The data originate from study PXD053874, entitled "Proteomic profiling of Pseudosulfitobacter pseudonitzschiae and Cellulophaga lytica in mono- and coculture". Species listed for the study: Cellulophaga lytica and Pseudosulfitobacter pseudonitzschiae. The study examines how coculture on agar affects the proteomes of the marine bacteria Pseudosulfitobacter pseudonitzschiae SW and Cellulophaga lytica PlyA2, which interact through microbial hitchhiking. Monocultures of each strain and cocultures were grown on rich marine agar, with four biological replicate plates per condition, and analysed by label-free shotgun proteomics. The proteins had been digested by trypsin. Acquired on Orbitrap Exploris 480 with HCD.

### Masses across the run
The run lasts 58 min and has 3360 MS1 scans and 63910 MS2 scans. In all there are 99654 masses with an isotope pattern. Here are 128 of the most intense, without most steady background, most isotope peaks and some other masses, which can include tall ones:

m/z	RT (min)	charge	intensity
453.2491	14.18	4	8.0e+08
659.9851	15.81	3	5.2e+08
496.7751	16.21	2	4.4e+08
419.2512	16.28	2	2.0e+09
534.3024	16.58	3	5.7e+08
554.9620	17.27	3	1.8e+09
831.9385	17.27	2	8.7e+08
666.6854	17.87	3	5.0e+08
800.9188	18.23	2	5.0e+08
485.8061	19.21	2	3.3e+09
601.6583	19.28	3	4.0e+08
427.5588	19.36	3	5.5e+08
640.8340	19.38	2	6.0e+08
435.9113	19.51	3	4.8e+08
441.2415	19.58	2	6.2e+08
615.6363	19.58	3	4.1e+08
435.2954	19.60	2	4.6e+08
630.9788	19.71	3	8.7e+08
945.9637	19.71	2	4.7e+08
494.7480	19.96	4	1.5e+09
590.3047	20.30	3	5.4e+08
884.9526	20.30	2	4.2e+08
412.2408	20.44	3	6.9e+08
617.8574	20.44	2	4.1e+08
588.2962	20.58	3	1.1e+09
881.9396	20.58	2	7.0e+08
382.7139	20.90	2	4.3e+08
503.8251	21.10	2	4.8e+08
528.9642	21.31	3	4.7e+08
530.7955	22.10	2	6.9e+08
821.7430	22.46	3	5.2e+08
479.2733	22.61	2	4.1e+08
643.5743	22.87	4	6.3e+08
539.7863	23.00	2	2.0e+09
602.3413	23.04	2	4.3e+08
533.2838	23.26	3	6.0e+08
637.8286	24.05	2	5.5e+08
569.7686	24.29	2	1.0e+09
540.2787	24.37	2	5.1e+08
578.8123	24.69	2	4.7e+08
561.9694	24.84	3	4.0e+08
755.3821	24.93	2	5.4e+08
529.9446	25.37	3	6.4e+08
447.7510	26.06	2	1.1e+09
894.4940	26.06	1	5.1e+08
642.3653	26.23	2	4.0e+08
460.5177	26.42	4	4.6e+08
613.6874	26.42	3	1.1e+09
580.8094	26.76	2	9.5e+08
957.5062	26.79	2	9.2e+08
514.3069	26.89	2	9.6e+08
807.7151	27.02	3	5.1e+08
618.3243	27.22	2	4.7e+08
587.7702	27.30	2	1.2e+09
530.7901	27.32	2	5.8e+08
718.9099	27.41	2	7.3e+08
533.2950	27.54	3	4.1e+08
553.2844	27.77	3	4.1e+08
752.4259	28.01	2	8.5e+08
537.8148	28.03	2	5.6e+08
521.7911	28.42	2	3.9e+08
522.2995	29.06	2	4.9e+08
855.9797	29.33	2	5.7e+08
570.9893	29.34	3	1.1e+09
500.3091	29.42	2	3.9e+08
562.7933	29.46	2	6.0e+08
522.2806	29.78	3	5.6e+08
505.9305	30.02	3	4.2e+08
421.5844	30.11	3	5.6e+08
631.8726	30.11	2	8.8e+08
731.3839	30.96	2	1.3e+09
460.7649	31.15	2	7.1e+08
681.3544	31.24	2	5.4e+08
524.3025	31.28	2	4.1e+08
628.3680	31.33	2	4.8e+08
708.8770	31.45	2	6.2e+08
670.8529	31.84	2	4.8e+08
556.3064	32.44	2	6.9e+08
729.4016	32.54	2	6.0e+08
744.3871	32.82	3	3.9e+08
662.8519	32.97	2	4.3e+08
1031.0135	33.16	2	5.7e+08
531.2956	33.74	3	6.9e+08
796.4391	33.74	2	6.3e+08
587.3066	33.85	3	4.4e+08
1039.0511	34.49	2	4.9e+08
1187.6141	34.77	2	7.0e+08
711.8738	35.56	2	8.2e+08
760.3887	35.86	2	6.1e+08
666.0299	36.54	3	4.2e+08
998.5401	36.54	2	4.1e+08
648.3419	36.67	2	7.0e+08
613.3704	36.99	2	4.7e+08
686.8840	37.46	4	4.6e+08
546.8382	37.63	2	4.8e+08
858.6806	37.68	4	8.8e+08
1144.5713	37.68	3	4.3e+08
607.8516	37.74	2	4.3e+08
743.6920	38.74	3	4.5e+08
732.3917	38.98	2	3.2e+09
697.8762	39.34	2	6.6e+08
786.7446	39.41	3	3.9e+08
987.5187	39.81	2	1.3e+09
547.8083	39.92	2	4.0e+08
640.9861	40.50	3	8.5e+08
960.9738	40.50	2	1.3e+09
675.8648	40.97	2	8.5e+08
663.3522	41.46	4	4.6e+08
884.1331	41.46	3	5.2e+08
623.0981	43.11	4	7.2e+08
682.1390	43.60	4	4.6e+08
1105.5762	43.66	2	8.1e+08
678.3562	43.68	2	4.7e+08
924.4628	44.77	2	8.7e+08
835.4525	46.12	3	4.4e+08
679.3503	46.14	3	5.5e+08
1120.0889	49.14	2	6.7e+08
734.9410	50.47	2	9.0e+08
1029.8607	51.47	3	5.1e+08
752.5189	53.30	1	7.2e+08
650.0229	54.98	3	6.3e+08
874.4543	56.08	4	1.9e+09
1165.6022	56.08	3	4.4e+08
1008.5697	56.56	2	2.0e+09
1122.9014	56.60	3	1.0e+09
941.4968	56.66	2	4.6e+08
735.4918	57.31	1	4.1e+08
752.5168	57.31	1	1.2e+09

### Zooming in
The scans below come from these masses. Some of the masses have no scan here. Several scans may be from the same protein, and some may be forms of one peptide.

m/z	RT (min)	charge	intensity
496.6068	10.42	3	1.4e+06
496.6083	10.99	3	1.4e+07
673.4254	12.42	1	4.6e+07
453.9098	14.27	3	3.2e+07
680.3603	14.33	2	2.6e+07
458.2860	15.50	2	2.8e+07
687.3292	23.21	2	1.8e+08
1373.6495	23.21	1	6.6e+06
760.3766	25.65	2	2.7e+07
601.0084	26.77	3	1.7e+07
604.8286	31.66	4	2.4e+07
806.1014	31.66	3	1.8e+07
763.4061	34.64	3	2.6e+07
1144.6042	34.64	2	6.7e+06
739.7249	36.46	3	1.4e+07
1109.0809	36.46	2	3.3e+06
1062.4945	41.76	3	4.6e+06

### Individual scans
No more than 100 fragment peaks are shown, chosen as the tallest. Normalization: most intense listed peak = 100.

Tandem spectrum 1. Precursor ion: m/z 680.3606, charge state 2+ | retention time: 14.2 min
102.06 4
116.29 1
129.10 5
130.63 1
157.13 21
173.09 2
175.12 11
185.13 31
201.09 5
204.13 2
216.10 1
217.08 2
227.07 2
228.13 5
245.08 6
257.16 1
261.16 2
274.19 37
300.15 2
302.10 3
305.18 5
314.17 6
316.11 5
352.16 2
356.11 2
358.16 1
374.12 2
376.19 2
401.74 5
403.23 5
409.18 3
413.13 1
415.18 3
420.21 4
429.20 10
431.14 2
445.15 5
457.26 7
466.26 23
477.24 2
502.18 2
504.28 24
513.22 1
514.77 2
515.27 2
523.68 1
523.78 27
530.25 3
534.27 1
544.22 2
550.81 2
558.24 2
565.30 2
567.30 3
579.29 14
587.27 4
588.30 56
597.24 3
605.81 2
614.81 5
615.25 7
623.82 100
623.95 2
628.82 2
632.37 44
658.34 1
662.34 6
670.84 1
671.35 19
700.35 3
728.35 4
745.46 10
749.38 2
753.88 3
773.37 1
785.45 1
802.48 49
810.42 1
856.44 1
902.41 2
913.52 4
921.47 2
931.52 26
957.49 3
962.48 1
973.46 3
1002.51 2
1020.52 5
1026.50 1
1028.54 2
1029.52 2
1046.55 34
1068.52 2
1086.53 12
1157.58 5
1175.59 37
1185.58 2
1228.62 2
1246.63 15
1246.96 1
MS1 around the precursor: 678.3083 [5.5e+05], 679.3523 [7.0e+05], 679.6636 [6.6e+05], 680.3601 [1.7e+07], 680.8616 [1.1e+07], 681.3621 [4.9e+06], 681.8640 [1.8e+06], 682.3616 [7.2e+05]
Matches:
1. IAEDEGIKTEVR [99%]
Source protein: Branched-chain-amino-acid aminotransferase (Celly_0337, F0RHR3)
Assigned peaks: {"102.06": "immonium E", "157.13": "a2", "173.09": "internal AE-CO", "175.12": "y1", "185.13": "b2", "201.09": "internal AE", "217.08": "internal ED-CO", "227.07": "internal ED-H2O", "245.08": "internal ED", "257.16": "y2-NH3", "274.19": "y2", "300.15": "internal EGI", "302.10": "internal DEG", "314.17": "b3", "316.11": "internal AED", "356.11": "internal EDE-H2O", "374.12": "internal EDE", "401.74": "y7^2", "403.23": "y3", "415.18": "internal DEGI", "420.21": "b8-NH3^2", "429.20": "b4", "431.14": "internal EDEG", "445.15": "internal AEDE", "457.26": "y8-H2O^2", "466.26": "y8^2", "504.28": "y4", "514.77": "y9-H2O^2", "515.27": "y9-NH3^2", "523.78": "y9^2", "530.25": "a5", "558.24": "b5", "579.29": "y10-H2O^2", "588.30": "y10^2", "614.81": "y11-H2O^2", "623.82": "y11^2", "632.37": "y5", "671.35": "precursor-H2O^2", "700.35": "a7", "728.35": "b7", "745.46": "y6", "785.45": "y7-NH3", "802.48": "y7", "856.44": "b8", "913.52": "y8-H2O", "931.52": "y8", "957.49": "b9", "1028.54": "y9-H2O", "1029.52": "y9-NH3", "1046.55": "y9", "1068.52": "b10-H2O", "1086.53": "b10", "1157.58": "y10-H2O", "1175.59": "y10", "1228.62": "y11-H2O", "1246.63": "y11"}

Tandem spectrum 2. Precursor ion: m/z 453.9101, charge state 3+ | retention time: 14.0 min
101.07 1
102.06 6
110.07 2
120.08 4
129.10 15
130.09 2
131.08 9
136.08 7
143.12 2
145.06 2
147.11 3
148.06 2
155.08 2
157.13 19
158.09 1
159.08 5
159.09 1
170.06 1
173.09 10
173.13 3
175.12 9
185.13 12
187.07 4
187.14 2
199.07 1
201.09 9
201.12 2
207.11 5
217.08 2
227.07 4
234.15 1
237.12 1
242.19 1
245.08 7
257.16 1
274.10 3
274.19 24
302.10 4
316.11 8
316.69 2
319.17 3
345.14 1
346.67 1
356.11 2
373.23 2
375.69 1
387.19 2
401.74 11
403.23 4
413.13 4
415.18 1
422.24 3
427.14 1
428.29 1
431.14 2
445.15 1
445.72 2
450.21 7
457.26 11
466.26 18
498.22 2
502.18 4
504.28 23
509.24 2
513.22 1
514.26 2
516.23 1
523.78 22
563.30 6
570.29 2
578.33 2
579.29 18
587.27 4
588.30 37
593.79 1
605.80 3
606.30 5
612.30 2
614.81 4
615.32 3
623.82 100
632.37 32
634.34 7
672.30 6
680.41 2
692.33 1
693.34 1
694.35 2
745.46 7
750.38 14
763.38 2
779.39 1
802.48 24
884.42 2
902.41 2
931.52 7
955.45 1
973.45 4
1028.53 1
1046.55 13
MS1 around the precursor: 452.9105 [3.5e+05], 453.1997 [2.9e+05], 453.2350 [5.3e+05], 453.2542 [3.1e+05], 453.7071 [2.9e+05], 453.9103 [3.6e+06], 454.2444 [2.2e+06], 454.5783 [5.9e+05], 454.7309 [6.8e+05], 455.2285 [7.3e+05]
The same neutral mass as scan 1, in a different charge state and at about the same time. Shared peaks include scan 1's y7, y7^2, y8, y8^2, y9, y9^2, y10^2 and y11^2.
Matches:
1. IAEDEGIKTEVR [99%]
Source protein: Branched-chain-amino-acid aminotransferase (Celly_0337, F0RHR3)
Assigned peaks: {"102.06": "immonium E", "157.13": "a2", "158.09": "y1-NH3", "159.08": "internal EG-CO", "173.09": "internal AE-CO", "175.12": "y1", "185.13": "b2", "187.07": "internal EG", "201.09": "internal AE", "217.08": "internal ED-CO", "227.07": "internal ED-H2O", "242.19": "internal IK", "245.08": "internal ED", "257.16": "y2-NH3", "274.19": "y2", "302.10": "internal DEG", "316.11": "internal AED", "316.69": "y5^2", "373.23": "y6^2", "401.74": "y7^2", "403.23": "y3", "415.18": "internal DEGI", "431.14": "internal EDEG", "445.15": "internal AEDE", "457.26": "y8-H2O^2", "466.26": "y8^2", "504.28": "y4", "523.78": "y9^2", "579.29": "y10-H2O^2", "588.30": "y10^2", "614.81": "y11-H2O^2", "623.82": "y11^2", "632.37": "y5", "745.46": "y6", "802.48": "y7", "931.52": "y8", "1028.53": "y9-H2O", "1046.55": "y9"}

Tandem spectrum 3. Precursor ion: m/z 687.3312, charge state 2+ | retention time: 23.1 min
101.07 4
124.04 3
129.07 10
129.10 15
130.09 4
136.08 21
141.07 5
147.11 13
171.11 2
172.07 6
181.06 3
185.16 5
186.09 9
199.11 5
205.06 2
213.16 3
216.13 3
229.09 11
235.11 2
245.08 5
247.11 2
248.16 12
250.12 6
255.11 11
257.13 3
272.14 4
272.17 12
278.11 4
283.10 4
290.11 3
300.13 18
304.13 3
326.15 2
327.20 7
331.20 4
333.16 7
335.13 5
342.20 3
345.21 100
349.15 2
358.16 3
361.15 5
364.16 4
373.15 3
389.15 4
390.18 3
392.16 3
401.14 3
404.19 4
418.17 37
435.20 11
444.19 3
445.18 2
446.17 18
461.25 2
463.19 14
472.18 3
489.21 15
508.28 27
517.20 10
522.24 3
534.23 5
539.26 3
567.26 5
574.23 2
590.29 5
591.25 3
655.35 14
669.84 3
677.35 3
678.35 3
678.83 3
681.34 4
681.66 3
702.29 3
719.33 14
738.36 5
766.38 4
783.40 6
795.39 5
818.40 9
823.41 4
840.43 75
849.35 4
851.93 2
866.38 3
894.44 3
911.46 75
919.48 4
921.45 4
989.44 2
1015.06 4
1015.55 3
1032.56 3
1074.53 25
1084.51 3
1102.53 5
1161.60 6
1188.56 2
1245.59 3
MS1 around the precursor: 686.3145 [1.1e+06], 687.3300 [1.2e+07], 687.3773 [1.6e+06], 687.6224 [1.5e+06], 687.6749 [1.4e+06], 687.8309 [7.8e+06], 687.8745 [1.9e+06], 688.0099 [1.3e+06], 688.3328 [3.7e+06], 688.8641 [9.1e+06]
Matches:
1. AGGNYAGQFYPTK [99%]
Source protein: Branched-chain-amino-acid aminotransferase (Celly_0337, F0RHR3)
Assigned peaks: {"101.07": "a2", "129.07": "b2", "129.10": "y1-H2O", "130.09": "y1-NH3", "136.08": "immonium Y", "147.11": "y1", "171.11": "internal PT-CO", "172.07": "internal GN", "186.09": "b3", "199.11": "internal PT", "229.09": "internal GGN", "235.11": "internal YA", "248.16": "y2", "250.12": "internal NY-CO", "257.13": "internal AGQ", "272.14": "a4", "278.11": "internal NY", "283.10": "b4-NH3", "300.13": "b4", "327.20": "y3-H2O", "333.16": "internal GQF", "335.13": "internal GNY", "345.21": "y3", "349.15": "internal NYA", "392.16": "internal GGNY", "404.19": "internal AGQF", "435.20": "a5", "445.18": "b5-H2O", "446.17": "b5-NH3", "463.19": "b5", "508.28": "y4", "517.20": "b6-NH3", "534.23": "b6", "574.23": "b7-NH3", "591.25": "b7", "655.35": "y5", "766.38": "y6-NH3", "783.40": "y6", "823.41": "y7-NH3", "840.43": "y7", "849.35": "b9-NH3", "866.38": "b9", "894.44": "y8-NH3", "911.46": "y8", "1074.53": "y9", "1188.56": "y10", "1245.59": "y11"}

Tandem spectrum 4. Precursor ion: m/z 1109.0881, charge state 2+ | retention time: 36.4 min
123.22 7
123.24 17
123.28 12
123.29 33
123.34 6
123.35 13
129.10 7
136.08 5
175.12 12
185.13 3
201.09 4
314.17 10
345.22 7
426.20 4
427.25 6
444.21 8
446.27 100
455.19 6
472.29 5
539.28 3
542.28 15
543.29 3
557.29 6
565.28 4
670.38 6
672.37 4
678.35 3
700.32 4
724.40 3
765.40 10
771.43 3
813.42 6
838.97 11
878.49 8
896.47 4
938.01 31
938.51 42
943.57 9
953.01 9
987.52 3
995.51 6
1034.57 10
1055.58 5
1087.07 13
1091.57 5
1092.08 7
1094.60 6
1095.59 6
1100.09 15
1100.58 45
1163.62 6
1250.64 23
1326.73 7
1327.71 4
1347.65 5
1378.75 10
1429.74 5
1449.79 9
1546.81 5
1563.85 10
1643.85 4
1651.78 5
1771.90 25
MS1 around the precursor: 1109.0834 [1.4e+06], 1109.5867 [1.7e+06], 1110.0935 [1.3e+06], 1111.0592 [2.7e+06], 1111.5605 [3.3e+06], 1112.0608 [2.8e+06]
Matches:
1. INDTLLTCPTSDRILDGITR [90%]
Source protein: Branched-chain-amino-acid aminotransferase (Celly_0337, F0RHR3)
Assigned peaks: {"175.12": "y1", "426.20": "b4-H2O", "444.21": "b4", "446.27": "y4", "539.28": "b5-H2O", "543.29": "y5-H2O", "557.29": "b5", "670.38": "b6", "672.37": "y12^2", "765.40": "y14-H2O^2", "771.43": "b7", "878.49": "y16-H2O^2", "938.01": "y17^2", "938.51": "y17^2 M+1", "943.57": "y8", "995.51": "y18^2", "1100.09": "precursor-H2O^2", "1100.58": "precursor-NH3^2", "1643.85": "y15-NH3", "1771.90": "b16"}

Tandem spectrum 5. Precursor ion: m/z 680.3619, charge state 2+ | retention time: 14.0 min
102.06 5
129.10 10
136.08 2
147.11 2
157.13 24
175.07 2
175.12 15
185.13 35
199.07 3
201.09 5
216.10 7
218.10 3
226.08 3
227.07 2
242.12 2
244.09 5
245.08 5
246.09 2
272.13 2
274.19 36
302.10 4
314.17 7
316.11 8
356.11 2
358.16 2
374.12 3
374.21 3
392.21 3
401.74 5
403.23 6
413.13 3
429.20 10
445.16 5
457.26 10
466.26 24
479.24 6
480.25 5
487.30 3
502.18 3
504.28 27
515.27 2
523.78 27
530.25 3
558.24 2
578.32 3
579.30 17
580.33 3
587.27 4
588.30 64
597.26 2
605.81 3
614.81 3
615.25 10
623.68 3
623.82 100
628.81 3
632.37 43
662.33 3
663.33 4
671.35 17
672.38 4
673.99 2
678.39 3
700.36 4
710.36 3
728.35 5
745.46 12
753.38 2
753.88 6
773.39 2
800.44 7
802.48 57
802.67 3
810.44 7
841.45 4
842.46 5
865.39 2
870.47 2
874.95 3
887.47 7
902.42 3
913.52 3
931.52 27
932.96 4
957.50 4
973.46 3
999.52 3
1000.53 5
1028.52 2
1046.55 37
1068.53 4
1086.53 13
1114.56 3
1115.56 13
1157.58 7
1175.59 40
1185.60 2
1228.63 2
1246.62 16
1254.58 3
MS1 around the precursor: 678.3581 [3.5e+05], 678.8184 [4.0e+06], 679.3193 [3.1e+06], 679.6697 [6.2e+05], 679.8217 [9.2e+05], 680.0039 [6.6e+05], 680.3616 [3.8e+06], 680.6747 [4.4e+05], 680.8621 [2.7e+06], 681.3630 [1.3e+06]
Same neutral mass as scan 2, in a different charge state and at about the same time. Recurring here: that scan's y7, y7^2, y8, y8^2, y9, y9^2, y10^2 and y11^2.
Matches:
1. IAEDEGIKTEVR [99%]
Source protein: Branched-chain-amino-acid aminotransferase (Celly_0337, F0RHR3)
Assigned peaks: {"102.06": "immonium E", "157.13": "a2", "175.12": "y1", "185.13": "b2", "201.09": "internal AE", "227.07": "internal ED-H2O", "245.08": "internal ED", "274.19": "y2", "302.10": "internal DEG", "314.17": "b3", "316.11": "internal AED", "374.12": "internal EDE", "401.74": "y7^2", "403.23": "y3", "429.20": "b4", "445.16": "internal AEDE", "457.26": "y8-H2O^2", "466.26": "y8^2", "479.24": "b9^2", "504.28": "y4", "523.78": "y9^2", "558.24": "b5", "579.30": "y10-H2O^2", "588.30": "y10^2", "597.26": "b6-H2O", "614.81": "y11-H2O^2", "623.82": "y11^2", "632.37": "y5", "671.35": "precursor-H2O^2", "700.36": "a7", "728.35": "b7", "745.46": "y6", "802.48": "y7", "931.52": "y8", "957.50": "b9", "1046.55": "y9", "1068.53": "b10-H2O", "1086.53": "b10", "1157.58": "y10-H2O", "1175.59": "y10", "1185.60": "b11", "1246.62": "y11"}

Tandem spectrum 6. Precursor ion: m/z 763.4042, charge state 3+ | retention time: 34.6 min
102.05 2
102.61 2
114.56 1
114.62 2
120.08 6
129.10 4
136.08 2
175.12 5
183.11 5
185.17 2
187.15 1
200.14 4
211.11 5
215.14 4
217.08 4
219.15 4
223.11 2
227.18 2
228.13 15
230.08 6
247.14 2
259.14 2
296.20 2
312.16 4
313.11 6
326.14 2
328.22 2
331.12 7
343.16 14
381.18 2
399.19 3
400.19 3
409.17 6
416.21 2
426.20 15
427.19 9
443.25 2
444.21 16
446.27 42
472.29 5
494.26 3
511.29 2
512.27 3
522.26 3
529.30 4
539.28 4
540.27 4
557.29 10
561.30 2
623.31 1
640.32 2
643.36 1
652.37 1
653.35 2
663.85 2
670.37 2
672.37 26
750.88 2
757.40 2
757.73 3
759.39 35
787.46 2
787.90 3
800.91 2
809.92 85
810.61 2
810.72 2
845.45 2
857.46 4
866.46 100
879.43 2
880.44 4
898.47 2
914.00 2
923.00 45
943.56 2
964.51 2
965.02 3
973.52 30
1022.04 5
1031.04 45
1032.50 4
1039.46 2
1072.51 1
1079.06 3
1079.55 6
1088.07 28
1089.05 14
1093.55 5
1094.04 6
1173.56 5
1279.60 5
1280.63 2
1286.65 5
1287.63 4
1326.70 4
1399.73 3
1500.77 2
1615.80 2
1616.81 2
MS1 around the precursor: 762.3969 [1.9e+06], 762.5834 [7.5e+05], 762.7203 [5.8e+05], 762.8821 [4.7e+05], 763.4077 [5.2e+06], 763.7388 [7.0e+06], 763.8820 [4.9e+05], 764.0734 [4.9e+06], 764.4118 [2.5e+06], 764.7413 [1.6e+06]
Relative to scan 4, the neutral mass is about 71.03 Da heavier. The peaks in common include that scan's b4, b5, b6, y1, y4, y8 and y12^2. Moved by the same mass, divided by the ion's charge: scan 4's y17^2 to 973.52, y18^2 to 1031.04.
Matches:
1. INDTLLTC[+71.0371]PTSDRILDGITR [90%]
Source protein: Branched-chain-amino-acid aminotransferase (Celly_0337, F0RHR3)
Assigned peaks: {"175.12": "y1", "187.15": "internal TL-CO", "200.14": "a2", "211.11": "b2-NH3", "215.14": "internal TL", "217.08": "internal DT", "227.18": "internal LL", "228.13": "b2", "230.08": "internal ND", "259.14": "y2-NH3", "313.11": "internal NDT-H2O", "326.14": "b3-NH3", "328.22": "internal TLL", "331.12": "internal NDT", "343.16": "b3", "416.21": "a4", "426.20": "b4-H2O", "427.19": "b4-NH3", "443.25": "internal DTLL", "444.21": "b4", "446.27": "y4", "472.29": "y8^2", "529.30": "a5", "539.28": "b5-H2O", "540.27": "b5-NH3", "557.29": "b5", "561.30": "y5", "652.37": "b6-H2O", "653.35": "b6-NH3", "663.85": "y12-NH3^2", "670.37": "b6", "672.37": "y12^2", "750.88": "y13-NH3^2", "757.40": "precursor-H2O^3", "757.73": "precursor-NH3^3", "759.39": "y13^2", "787.46": "y7", "800.91": "y14-H2O^2", "809.92": "y14^2", "857.46": "y15-H2O^2", "866.46": "y15^2", "914.00": "y16-H2O^2", "923.00": "y16^2", "943.56": "y8", "973.52": "y17^2", "1022.04": "y18-H2O^2", "1031.04": "y18^2", "1079.06": "y19-H2O^2", "1079.55": "y19-NH3^2", "1088.07": "y19^2", "1326.70": "y12-NH3"}

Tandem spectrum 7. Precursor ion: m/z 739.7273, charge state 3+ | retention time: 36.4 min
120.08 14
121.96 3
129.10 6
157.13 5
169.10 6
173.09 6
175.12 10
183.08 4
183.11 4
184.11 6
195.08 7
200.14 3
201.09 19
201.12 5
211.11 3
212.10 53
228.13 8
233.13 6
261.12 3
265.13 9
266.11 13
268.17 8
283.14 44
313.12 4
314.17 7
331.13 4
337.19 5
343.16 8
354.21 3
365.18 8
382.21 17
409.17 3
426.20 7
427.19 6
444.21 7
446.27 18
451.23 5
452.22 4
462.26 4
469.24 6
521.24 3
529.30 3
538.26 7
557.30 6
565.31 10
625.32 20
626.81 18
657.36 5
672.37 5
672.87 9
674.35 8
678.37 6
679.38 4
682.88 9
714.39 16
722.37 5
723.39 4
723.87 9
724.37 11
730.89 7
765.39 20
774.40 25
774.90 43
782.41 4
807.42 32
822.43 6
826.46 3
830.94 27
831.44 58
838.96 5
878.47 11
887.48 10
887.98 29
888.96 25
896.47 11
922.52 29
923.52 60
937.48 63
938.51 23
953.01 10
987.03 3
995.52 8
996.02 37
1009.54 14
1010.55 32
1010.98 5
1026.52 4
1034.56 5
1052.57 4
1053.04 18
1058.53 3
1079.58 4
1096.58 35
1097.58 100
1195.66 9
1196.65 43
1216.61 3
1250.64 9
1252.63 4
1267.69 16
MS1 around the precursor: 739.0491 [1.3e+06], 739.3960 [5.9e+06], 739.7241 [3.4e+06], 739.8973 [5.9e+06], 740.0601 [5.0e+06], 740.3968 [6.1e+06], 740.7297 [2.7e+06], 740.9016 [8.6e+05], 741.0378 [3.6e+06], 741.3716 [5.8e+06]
The same neutral mass as scan 4, at another charge and at about the same time. Recurring here: scan 4's b4, b5, y1, y4, y12^2 and y18^2.
Matches:
1. INDTLLTCPTSDRILDGITR [90%]
Source protein: Branched-chain-amino-acid aminotransferase (Celly_0337, F0RHR3)
Assigned peaks: {"175.12": "y1", "200.14": "a2", "211.11": "b2-NH3", "228.13": "b2", "343.16": "b3", "426.20": "b4-H2O", "427.19": "b4-NH3", "444.21": "b4", "446.27": "y4", "529.30": "a5", "557.30": "b5", "657.36": "y6-NH3", "672.37": "y12^2", "723.87": "y13^2", "724.37": "y13^2 M+1", "765.39": "y14-H2O^2", "774.40": "y14^2", "774.90": "y14^2 M+1", "822.43": "y15-NH3^2", "830.94": "y15^2", "878.47": "y16-H2O^2", "887.48": "y16^2", "995.52": "y18^2"}

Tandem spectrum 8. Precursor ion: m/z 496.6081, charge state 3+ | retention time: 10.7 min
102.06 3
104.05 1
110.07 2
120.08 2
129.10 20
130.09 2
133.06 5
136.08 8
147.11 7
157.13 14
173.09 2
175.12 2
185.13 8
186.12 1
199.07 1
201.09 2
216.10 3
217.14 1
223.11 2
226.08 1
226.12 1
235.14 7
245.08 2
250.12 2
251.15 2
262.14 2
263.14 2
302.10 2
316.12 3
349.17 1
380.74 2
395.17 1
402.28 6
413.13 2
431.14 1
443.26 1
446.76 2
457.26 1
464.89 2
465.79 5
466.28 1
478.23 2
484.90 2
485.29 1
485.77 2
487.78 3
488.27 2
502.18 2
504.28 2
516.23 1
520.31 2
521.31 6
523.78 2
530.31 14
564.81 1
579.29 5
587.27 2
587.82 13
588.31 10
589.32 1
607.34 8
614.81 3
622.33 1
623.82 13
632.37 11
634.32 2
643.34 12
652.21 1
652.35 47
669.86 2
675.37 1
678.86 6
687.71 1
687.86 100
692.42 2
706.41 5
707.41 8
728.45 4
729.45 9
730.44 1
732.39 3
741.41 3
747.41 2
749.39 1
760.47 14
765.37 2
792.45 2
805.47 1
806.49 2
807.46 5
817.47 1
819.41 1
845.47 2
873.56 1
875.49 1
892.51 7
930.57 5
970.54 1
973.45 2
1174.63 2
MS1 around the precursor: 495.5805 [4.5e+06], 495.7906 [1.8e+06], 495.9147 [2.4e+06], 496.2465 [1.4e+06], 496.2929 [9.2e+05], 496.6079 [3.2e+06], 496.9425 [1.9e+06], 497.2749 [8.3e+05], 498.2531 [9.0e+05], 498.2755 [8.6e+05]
Against scan 5, the neutral mass is about 128.09 Da heavier. The peaks in common include scan 5's b2. Moved by the same mass: that scan's y2 to 402.28 (y3 here), y4 to 632.37 (y5 here), y5 to 760.47 (y6 here), y6 to 873.56 (y7 here), y7 to 930.57 (y8 here).
Matches:
1. IAEDEGIKTEVRK [99%]
Source protein: Branched-chain-amino-acid aminotransferase (Celly_0337, F0RHR3)
Assigned peaks: {"102.06": "immonium E", "129.10": "y1-H2O", "130.09": "y1-NH3", "147.11": "y1", "157.13": "a2", "173.09": "internal AE-CO", "185.13": "b2", "201.09": "internal AE", "245.08": "internal ED", "302.10": "internal DEG", "316.12": "internal AED", "380.74": "y6^2", "402.28": "y3", "431.14": "internal EDEG", "465.79": "y8^2", "521.31": "y9-H2O^2", "530.31": "y9^2", "587.82": "y10^2", "632.37": "y5", "643.34": "y11-H2O^2", "652.35": "y11^2", "678.86": "y12-H2O^2", "687.86": "y12^2", "760.47": "y6", "873.56": "y7", "930.57": "y8", "1174.63": "y10"}
Apparently also in the isolation window: NEDGTYVVSGSTKK, 3+, precursor 495.58. Ions: y5 520.31, y6 607.34, y7 706.41, y8 805.47

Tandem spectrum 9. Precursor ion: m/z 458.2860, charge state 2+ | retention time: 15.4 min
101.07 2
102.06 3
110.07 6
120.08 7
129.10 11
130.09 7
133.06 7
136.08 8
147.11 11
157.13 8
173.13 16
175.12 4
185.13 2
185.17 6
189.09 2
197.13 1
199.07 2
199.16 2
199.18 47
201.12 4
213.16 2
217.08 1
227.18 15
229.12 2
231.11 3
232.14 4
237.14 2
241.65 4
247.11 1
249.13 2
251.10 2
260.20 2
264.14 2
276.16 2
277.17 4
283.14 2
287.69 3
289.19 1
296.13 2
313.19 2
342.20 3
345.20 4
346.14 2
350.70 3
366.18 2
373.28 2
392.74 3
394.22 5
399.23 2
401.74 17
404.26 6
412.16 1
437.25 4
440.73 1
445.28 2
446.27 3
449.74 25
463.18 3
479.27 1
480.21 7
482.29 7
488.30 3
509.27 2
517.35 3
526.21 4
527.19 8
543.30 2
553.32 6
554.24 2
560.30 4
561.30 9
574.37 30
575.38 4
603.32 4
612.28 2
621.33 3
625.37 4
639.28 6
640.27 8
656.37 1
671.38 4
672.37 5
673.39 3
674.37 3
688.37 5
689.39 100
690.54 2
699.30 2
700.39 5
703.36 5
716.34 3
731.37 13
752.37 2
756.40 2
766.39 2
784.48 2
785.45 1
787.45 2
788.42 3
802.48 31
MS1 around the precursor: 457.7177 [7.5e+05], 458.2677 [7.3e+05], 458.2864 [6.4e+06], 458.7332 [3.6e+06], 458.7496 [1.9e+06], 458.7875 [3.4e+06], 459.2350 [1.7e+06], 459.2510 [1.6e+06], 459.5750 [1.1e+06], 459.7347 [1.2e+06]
Matches:
1. ILDGITRK [99%]
Source protein: Branched-chain-amino-acid aminotransferase (Celly_0337, F0RHR3)
Assigned peaks: {"129.10": "y1-H2O", "130.09": "y1-NH3", "147.11": "y1", "199.18": "a2", "201.12": "internal LD-CO", "227.18": "b2", "229.12": "internal LD", "287.69": "y5^2", "342.20": "b3", "345.20": "y6^2", "392.74": "y7-H2O^2", "399.23": "b4", "401.74": "y7^2", "404.26": "y3", "517.35": "y4", "574.37": "y5", "671.38": "y6-H2O", "672.37": "y6-NH3", "689.39": "y6", "784.48": "y7-H2O", "785.45": "y7-NH3", "802.48": "y7"}

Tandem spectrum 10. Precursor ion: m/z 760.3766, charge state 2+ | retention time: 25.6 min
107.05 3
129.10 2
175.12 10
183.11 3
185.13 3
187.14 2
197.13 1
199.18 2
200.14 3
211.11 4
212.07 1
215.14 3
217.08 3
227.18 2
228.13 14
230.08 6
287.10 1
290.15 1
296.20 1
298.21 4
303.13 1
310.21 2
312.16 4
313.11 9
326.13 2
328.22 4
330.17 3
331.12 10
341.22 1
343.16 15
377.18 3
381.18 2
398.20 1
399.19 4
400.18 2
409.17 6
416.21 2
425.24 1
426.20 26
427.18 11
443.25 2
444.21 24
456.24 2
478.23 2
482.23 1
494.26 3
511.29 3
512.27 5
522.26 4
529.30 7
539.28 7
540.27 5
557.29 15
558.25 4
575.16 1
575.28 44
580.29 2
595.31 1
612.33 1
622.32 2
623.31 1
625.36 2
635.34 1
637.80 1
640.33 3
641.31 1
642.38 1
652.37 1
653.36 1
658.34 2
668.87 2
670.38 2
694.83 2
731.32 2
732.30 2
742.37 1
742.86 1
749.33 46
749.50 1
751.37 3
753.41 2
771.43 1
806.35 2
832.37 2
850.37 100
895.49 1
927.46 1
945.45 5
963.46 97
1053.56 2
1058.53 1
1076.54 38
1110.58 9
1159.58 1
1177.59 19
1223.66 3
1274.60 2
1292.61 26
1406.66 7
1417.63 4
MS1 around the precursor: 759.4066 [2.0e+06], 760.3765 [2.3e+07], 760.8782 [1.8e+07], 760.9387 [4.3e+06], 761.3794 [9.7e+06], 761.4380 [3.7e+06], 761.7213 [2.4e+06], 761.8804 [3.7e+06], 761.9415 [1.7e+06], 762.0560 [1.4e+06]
Relative to scan 6, this peptide measures about 768.45 Da lighter. Recurring here: scan 6's b2, b3, b4, b5, b6 and y1. Moved by the same mass, divided by the ion's charge: scan 6's y15^2 to 482.23 (y8^2 here).
Matches:
1. INDTLLTC[+71.0371]PTSDR [90%]
Source protein: Branched-chain-amino-acid aminotransferase (Celly_0337, F0RHR3)
Assigned peaks: {"175.12": "y1", "187.14": "internal TL-CO", "197.13": "internal TL-H2O", "199.18": "internal LL-CO", "200.14": "a2", "211.11": "b2-NH3", "215.14": "internal TL", "217.08": "internal DT", "227.18": "internal LL", "228.13": "b2", "230.08": "internal ND", "290.15": "y2", "310.21": "internal TLL-H2O", "312.16": "internal DTL-H2O", "313.11": "internal NDT-H2O", "326.13": "b3-NH3", "328.22": "internal TLL", "330.17": "internal DTL", "331.12": "internal NDT", "343.16": "b3", "377.18": "y3", "416.21": "a4", "426.20": "b4-H2O", "427.18": "b4-NH3", "443.25": "internal DTLL", "444.21": "b4", "478.23": "y4", "482.23": "y8^2", "529.30": "a5", "539.28": "b5-H2O", "540.27": "b5-NH3", "557.29": "b5", "575.28": "y5", "580.29": "y10-H2O^2", "637.80": "y11-H2O^2", "652.37": "b6-H2O", "670.38": "b6", "694.83": "y12-H2O^2", "731.32": "y6-H2O", "732.30": "y6-NH3", "749.33": "y6", "751.37": "precursor-H2O^2", "753.41": "b7-H2O", "771.43": "b7", "850.37": "y7", "927.46": "b8-H2O", "945.45": "y8-H2O", "963.46": "y8", "1058.53": "y9-H2O", "1076.54": "y9", "1159.58": "y10-H2O", "1177.59": "y10", "1274.60": "y11-H2O", "1292.61": "y11", "1406.66": "y12"}
Apparently also in the isolation window: IALIGGTGYTGEIKK, 2+, precursor 760.94. Ions: b2 185.13, b3 298.21, y8 895.49, y10 1053.56, y11 1110.58, y12 1223.66

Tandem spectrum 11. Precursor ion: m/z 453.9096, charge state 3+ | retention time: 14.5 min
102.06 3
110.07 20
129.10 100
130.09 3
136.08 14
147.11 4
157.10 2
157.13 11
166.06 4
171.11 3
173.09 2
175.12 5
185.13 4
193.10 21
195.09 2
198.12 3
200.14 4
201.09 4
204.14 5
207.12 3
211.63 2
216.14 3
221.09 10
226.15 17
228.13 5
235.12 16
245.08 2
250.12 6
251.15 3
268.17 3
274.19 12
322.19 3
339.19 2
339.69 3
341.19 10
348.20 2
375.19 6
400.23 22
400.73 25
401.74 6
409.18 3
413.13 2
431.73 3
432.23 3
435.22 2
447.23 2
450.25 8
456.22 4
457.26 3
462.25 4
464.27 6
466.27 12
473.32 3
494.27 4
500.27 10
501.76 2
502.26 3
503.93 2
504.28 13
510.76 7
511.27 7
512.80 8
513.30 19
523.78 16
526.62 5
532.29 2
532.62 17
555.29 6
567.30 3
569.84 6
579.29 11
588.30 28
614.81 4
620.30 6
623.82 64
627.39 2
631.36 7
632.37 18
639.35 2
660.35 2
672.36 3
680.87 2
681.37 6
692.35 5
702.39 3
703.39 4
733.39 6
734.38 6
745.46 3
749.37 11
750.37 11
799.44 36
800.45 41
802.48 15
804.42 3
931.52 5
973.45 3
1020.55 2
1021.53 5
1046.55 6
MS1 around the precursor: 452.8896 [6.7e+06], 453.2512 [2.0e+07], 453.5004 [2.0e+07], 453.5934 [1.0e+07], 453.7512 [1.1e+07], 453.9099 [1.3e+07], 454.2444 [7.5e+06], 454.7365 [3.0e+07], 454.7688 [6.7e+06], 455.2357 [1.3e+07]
The same neutral mass as scan 1, at another charge and at about the same time. Recurring here: scan 1's y7, y7^2, y8, y8^2, y9, y9^2, y10^2 and y11^2.
Matches:
1. IAEDEGIKTEVR [99%]
Source protein: Branched-chain-amino-acid aminotransferase (Celly_0337, F0RHR3)
Assigned peaks: {"102.06": "immonium E", "157.13": "a2", "175.12": "y1", "185.13": "b2", "274.19": "y2", "401.74": "y7^2", "457.26": "y8-H2O^2", "466.27": "y8^2", "504.28": "y4", "523.78": "y9^2", "579.29": "y10-H2O^2", "588.30": "y10^2", "614.81": "y11-H2O^2", "623.82": "y11^2", "632.37": "y5", "745.46": "y6", "802.48": "y7", "931.52": "y8", "1046.55": "y9"}
Apparently also in the isolation window: SKPHLNIGTIGHVDHGK, 4+, precursor 453.25. Ions: y1 147.11, y2 204.14, b2 216.14, y3 341.19, b4 450.25, y4 456.22, y5 555.29, y6 692.35, y7 749.37

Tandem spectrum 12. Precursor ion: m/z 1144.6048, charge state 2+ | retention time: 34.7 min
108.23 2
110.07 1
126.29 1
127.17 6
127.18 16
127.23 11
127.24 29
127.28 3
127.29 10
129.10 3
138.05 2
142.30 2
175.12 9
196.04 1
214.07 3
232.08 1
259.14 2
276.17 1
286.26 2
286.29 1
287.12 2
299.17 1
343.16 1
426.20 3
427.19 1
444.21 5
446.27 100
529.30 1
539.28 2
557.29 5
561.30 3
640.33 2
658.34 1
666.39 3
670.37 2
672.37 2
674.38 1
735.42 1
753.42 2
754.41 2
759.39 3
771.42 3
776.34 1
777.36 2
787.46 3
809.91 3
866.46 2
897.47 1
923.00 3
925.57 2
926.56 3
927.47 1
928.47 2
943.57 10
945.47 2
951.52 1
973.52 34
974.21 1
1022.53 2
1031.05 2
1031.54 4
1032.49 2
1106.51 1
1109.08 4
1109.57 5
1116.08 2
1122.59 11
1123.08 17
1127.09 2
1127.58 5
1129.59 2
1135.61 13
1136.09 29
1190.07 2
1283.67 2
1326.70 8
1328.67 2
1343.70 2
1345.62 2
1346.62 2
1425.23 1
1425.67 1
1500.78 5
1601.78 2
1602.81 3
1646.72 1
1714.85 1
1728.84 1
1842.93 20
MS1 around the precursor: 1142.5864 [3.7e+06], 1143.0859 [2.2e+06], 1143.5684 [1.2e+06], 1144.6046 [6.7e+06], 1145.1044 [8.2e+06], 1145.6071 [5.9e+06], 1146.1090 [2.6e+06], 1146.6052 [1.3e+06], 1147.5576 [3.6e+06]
Same neutral mass as scan 6, at another charge and at about the same time. Shared peaks include scan 6's y8, y12^2, y13^2, y14^2, y15^2, y16^2, y17^2 and y18^2.
Matches:
1. INDTLLTC[+71.0371]PTSDRILDGITR [90%]
Source protein: Branched-chain-amino-acid aminotransferase (Celly_0337, F0RHR3)
Assigned peaks: {"175.12": "y1", "259.14": "y2-NH3", "276.17": "y2", "343.16": "b3", "426.20": "b4-H2O", "427.19": "b4-NH3", "444.21": "b4", "446.27": "y4", "529.30": "a5", "539.28": "b5-H2O", "557.29": "b5", "561.30": "y5", "670.37": "b6", "672.37": "y12^2", "674.38": "y6", "753.42": "b7-H2O", "754.41": "b7-NH3", "759.39": "y13^2", "771.42": "b7", "787.46": "y7", "809.91": "y14^2", "866.46": "y15^2", "923.00": "y16^2", "925.57": "y8-H2O", "926.56": "y8-NH3", "927.47": "b8-H2O", "943.57": "y8", "945.47": "b8", "973.52": "y17^2", "1022.53": "y18-NH3^2", "1031.05": "y18^2", "1135.61": "precursor-H2O^2", "1136.09": "precursor-NH3^2", "1326.70": "y12-NH3", "1343.70": "y12", "1345.62": "b12", "1346.62": "b12 M+1", "1601.78": "y14-NH3", "1714.85": "y15-NH3", "1842.93": "b16"}

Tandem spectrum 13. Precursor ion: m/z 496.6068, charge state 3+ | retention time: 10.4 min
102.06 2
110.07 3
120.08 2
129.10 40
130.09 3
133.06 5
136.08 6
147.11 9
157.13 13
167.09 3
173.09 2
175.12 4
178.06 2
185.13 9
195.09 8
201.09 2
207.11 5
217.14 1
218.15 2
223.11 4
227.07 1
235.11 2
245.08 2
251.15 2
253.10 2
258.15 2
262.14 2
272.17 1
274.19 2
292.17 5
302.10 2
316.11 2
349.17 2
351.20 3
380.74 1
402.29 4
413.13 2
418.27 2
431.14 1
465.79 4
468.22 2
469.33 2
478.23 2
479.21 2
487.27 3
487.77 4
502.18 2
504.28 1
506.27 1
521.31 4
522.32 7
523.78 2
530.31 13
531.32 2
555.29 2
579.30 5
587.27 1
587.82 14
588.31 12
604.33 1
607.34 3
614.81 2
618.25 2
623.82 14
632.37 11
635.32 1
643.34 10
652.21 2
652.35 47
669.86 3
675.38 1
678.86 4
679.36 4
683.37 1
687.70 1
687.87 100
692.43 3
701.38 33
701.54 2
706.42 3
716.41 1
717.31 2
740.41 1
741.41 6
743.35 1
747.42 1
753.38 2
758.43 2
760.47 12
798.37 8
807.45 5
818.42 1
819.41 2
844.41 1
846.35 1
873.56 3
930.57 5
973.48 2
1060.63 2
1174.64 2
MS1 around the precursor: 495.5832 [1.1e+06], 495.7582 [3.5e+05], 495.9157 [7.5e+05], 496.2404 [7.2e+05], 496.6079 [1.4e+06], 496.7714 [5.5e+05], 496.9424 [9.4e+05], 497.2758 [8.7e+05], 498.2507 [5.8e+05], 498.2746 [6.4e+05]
Same precursor as scan 8 and at about the same time. The peaks in common include scan 8's y7, y8, y8^2, y9^2, y10, y10^2, y11^2 and y12^2.
Matches:
1. IAEDEGIKTEVRK [99%]
Source protein: Branched-chain-amino-acid aminotransferase (Celly_0337, F0RHR3)
Assigned peaks: {"102.06": "immonium E", "129.10": "y1-H2O", "130.09": "y1-NH3", "147.11": "y1", "157.13": "a2", "173.09": "internal AE-CO", "185.13": "b2", "201.09": "internal AE", "227.07": "internal ED-H2O", "245.08": "internal ED", "302.10": "internal DEG", "316.11": "internal AED", "380.74": "y6^2", "402.29": "y3", "431.14": "internal EDEG", "465.79": "y8^2", "521.31": "y9-H2O^2", "530.31": "y9^2", "531.32": "y4", "587.82": "y10^2", "632.37": "y5", "643.34": "y11-H2O^2", "652.35": "y11^2", "678.86": "y12-H2O^2", "679.36": "y12-NH3^2", "687.87": "y12^2", "760.47": "y6", "873.56": "y7", "930.57": "y8", "1174.64": "y10"}

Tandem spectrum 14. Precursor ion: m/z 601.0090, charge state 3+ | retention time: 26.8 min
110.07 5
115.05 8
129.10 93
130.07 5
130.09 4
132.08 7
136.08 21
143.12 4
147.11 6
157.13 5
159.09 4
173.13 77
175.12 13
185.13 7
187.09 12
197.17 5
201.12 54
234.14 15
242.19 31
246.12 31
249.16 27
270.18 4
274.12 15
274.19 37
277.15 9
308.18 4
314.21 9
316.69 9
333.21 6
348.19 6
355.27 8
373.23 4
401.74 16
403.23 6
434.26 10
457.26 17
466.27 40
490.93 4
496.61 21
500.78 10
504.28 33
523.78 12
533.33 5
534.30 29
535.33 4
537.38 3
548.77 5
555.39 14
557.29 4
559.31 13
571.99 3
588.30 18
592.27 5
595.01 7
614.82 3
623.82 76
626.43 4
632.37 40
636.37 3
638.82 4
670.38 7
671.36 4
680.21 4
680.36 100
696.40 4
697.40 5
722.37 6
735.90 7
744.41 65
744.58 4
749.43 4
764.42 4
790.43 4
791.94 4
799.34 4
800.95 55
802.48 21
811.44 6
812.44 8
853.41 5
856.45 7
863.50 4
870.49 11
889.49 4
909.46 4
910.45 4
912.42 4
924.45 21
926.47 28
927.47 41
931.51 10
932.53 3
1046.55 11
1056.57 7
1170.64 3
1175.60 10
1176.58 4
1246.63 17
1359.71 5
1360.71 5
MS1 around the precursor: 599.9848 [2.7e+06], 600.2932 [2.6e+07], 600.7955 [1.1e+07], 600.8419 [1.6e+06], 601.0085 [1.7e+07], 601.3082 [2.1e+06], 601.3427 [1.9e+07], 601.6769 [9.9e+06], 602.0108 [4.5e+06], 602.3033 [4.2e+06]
Relative to scan 5, this peptide measures about 441.30 Da heavier. Recurring here: scan 5's y8, y8^2, y9, y9^2, y10, y10^2, y11 and y11^2. Moved by the same mass: scan 5's b2 to 626.43 (b6 here), b4 to 870.49 (b8 here).
Matches:
1. SILKIAEDEGIKTEVR [99%]
Source protein: Branched-chain-amino-acid aminotransferase (Celly_0337, F0RHR3)
Assigned peaks: {"157.13": "internal IA-CO", "173.13": "a2", "175.12": "y1", "185.13": "internal IA", "201.12": "b2", "242.19": "internal LK", "274.19": "y2", "308.18": "y5-NH3^2", "314.21": "b3", "316.69": "y5^2", "355.27": "internal ILK", "373.23": "y6^2", "401.74": "y7^2", "403.23": "y3", "457.26": "y8-H2O^2", "466.27": "y8^2", "496.61": "y13^3", "504.28": "y4", "523.78": "y9^2", "534.30": "y14^3", "537.38": "b5-H2O", "555.39": "b5", "588.30": "y10^2", "595.01": "precursor-H2O^3", "614.82": "y11-H2O^2", "623.82": "y11^2", "626.43": "b6", "632.37": "y5", "671.36": "y12-H2O^2", "680.36": "y12^2", "735.90": "y13-NH3^2", "744.41": "y13^2", "764.42": "b14^2", "791.94": "y14-H2O^2", "800.95": "y14^2", "802.48": "y7", "870.49": "b8", "931.51": "y8", "1046.55": "y9", "1056.57": "b10", "1175.60": "y10", "1246.63": "y11", "1359.71": "y12", "1360.71": "y12 M+1"}

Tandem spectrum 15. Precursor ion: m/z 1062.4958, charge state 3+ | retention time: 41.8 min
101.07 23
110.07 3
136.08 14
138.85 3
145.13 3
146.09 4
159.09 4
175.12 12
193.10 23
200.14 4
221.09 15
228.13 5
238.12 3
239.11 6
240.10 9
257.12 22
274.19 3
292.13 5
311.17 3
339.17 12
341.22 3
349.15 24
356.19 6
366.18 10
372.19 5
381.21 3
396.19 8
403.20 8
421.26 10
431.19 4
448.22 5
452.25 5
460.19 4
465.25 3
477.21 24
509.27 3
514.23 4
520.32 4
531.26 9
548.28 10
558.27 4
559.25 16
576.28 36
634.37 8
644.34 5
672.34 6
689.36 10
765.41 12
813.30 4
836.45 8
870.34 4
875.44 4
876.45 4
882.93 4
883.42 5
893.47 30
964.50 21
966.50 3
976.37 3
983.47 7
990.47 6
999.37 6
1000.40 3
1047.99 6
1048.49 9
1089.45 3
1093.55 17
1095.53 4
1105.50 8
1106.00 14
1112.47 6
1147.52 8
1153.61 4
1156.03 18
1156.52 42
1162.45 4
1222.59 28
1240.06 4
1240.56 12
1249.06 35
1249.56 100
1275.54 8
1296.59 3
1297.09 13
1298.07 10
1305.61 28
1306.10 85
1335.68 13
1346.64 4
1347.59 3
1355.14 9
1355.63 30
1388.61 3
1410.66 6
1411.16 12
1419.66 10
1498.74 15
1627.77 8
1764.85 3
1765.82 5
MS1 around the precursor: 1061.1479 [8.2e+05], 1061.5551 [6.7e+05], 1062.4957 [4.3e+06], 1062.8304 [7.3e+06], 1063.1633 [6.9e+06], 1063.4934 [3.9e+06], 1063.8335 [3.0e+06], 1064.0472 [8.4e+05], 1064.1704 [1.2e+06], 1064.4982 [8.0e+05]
Matches:
1. GYQQVIWTDDNTHEYIEEAGAMNVFVR [99%]
Source protein: Branched-chain-amino-acid aminotransferase (Celly_0337, F0RHR3)
Assigned peaks: {"101.07": "immonium Q", "110.07": "immonium H", "136.08": "immonium Y", "159.09": "immonium W", "175.12": "y1", "193.10": "a2", "200.14": "internal QV-CO", "221.09": "b2", "228.13": "internal QV", "239.11": "internal TH", "257.12": "internal QQ", "274.19": "y2", "292.13": "internal YQ", "341.22": "internal QVI", "349.15": "b3", "356.19": "internal QQV", "421.26": "y3", "460.19": "b4-NH3", "477.21": "b4", "520.32": "y4", "548.28": "a5", "558.27": "b5-H2O", "559.25": "b5-NH3", "576.28": "b5", "634.37": "y5", "672.34": "b6-NH3", "689.36": "b6", "765.41": "y6", "836.45": "y7", "875.44": "b7", "876.45": "y8-NH3", "882.93": "y15^2", "883.42": "y15^2 M+1", "893.47": "y8", "964.50": "y9", "990.47": "y17^2", "1047.99": "y18^2", "1048.49": "y18^2 M+1", "1093.55": "y10", "1105.50": "y19^2", "1106.00": "y19^2 M+1", "1147.52": "y20-NH3^2", "1156.03": "y20^2", "1156.52": "y20^2 M+1", "1222.59": "y11", "1240.06": "y21-H2O^2", "1240.56": "y21-NH3^2", "1249.06": "y21^2", "1249.56": "y21^2 M+1", "1296.59": "y22-H2O^2", "1297.09": "y22-NH3^2", "1305.61": "y22^2", "1335.68": "y12", "1346.64": "y23-NH3^2", "1355.14": "y23^2", "1410.66": "y24-NH3^2", "1411.16": "y24-NH3^2 M+1", "1498.74": "y13", "1627.77": "y14", "1764.85": "y15"}

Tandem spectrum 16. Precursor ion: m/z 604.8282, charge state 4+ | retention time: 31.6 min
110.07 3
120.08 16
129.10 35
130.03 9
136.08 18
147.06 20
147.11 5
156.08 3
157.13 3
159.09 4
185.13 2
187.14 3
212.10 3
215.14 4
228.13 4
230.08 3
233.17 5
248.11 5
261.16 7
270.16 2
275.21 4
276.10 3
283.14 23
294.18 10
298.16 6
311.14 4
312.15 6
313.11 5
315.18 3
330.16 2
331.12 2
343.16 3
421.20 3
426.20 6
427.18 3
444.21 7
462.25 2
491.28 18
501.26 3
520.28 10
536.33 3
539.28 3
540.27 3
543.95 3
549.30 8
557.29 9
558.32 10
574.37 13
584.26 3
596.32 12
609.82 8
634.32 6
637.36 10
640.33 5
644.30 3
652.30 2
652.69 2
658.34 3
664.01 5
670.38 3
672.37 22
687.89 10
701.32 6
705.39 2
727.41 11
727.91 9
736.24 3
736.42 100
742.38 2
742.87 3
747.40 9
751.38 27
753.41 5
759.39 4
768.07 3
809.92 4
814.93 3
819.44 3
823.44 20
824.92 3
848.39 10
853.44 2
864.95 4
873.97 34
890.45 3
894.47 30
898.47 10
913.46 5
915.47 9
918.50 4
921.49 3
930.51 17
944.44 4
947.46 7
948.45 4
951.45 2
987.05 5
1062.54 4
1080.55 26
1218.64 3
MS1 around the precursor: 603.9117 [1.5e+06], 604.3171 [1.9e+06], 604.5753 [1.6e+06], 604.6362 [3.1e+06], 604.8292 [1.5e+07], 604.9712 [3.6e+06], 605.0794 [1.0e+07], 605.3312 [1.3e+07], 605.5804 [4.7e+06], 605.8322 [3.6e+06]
Against scan 12, the neutral mass is about 128.09 Da heavier. Recurring here: scan 12's b3, b4, b5 and b6. Shifted by that mass, divided by the ion's charge: scan 12's y4 to 574.37 (y5 here), y12^2 to 736.42 (y13^2 here), y13^2 to 823.44 (y14^2 here), y14^2 to 873.97 (y15^2 here), y15^2 to 930.51 (y16^2 here).
Matches:
1. INDTLLTC[+71.0371]PTSDRILDGITRK [90%]
Source protein: Branched-chain-amino-acid aminotransferase (Celly_0337, F0RHR3)
Assigned peaks: {"129.10": "y1-H2O", "147.11": "y1", "187.14": "internal TL-CO", "215.14": "internal TL", "228.13": "b2", "230.08": "internal ND", "248.11": "internal TC[+71.0371]-CO", "276.10": "internal TC[+71.0371]", "312.15": "internal DTL-H2O", "313.11": "internal NDT-H2O", "330.16": "internal DTL", "331.12": "internal NDT", "343.16": "b3", "426.20": "b4-H2O", "427.18": "b4-NH3", "444.21": "b4", "491.28": "y13^3", "536.33": "y9^2", "539.28": "b5-H2O", "540.27": "b5-NH3", "549.30": "y14^3", "557.29": "b5", "574.37": "y5", "637.36": "y11^2", "670.38": "b6", "672.37": "y6-NH3", "687.89": "y12^2", "727.41": "y13-H2O^2", "727.91": "y13-NH3^2", "736.42": "y13^2", "742.87": "b13-NH3^2", "751.38": "b13^2", "753.41": "b7-H2O", "814.93": "y14-NH3^2", "823.44": "y14^2", "864.95": "y15-H2O^2", "873.97": "y15^2", "913.46": "b16-NH3^2", "921.49": "y16-H2O^2", "930.51": "y16^2", "987.05": "y17^2"}

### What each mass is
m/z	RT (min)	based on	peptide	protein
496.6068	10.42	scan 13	IAEDEGIKTEVRK	Branched-chain-amino-acid aminotransferase (F0RHR3)
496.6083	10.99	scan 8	IAEDEGIKTEVRK	Branched-chain-amino-acid aminotransferase (F0RHR3)
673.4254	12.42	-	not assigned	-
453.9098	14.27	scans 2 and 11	IAEDEGIKTEVR	Branched-chain-amino-acid aminotransferase (F0RHR3)
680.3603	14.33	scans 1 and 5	IAEDEGIKTEVR	Branched-chain-amino-acid aminotransferase (F0RHR3)
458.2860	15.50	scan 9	ILDGITRK	Branched-chain-amino-acid aminotransferase (F0RHR3)
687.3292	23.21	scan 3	AGGNYAGQFYPTK	Branched-chain-amino-acid aminotransferase (F0RHR3)
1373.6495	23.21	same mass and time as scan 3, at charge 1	AGGNYAGQFYPTK	Branched-chain-amino-acid aminotransferase (F0RHR3)
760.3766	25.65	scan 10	INDTLLTC[+71.0371]PTSDR	Branched-chain-amino-acid aminotransferase (F0RHR3)
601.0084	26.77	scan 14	SILKIAEDEGIKTEVR	Branched-chain-amino-acid aminotransferase (F0RHR3)
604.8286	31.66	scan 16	INDTLLTC[+71.0371]PTSDRILDGITRK	Branched-chain-amino-acid aminotransferase (F0RHR3)
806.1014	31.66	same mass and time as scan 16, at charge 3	INDTLLTC[+71.0371]PTSDRILDGITRK	Branched-chain-amino-acid aminotransferase (F0RHR3)
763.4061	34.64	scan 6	INDTLLTC[+71.0371]PTSDRILDGITR	Branched-chain-amino-acid aminotransferase (F0RHR3)
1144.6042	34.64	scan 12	INDTLLTC[+71.0371]PTSDRILDGITR	Branched-chain-amino-acid aminotransferase (F0RHR3)
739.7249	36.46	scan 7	INDTLLTCPTSDRILDGITR	Branched-chain-amino-acid aminotransferase (F0RHR3)
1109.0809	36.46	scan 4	INDTLLTCPTSDRILDGITR	Branched-chain-amino-acid aminotransferase (F0RHR3)
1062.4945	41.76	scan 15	GYQQVIWTDDNTHEYIEEAGAMNVFVR	Branched-chain-amino-acid aminotransferase (F0RHR3)

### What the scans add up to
- Scans 1, 2, 3, 4, 5, 6, 7, 8, 9, 10, 11, 12, 13, 14, 15 and 16: 9 peptides of Branched-chain-amino-acid aminotransferase (Celly_0337, F0RHR3). These scans cover residues 197-209 and 215-279 of its 356 residues.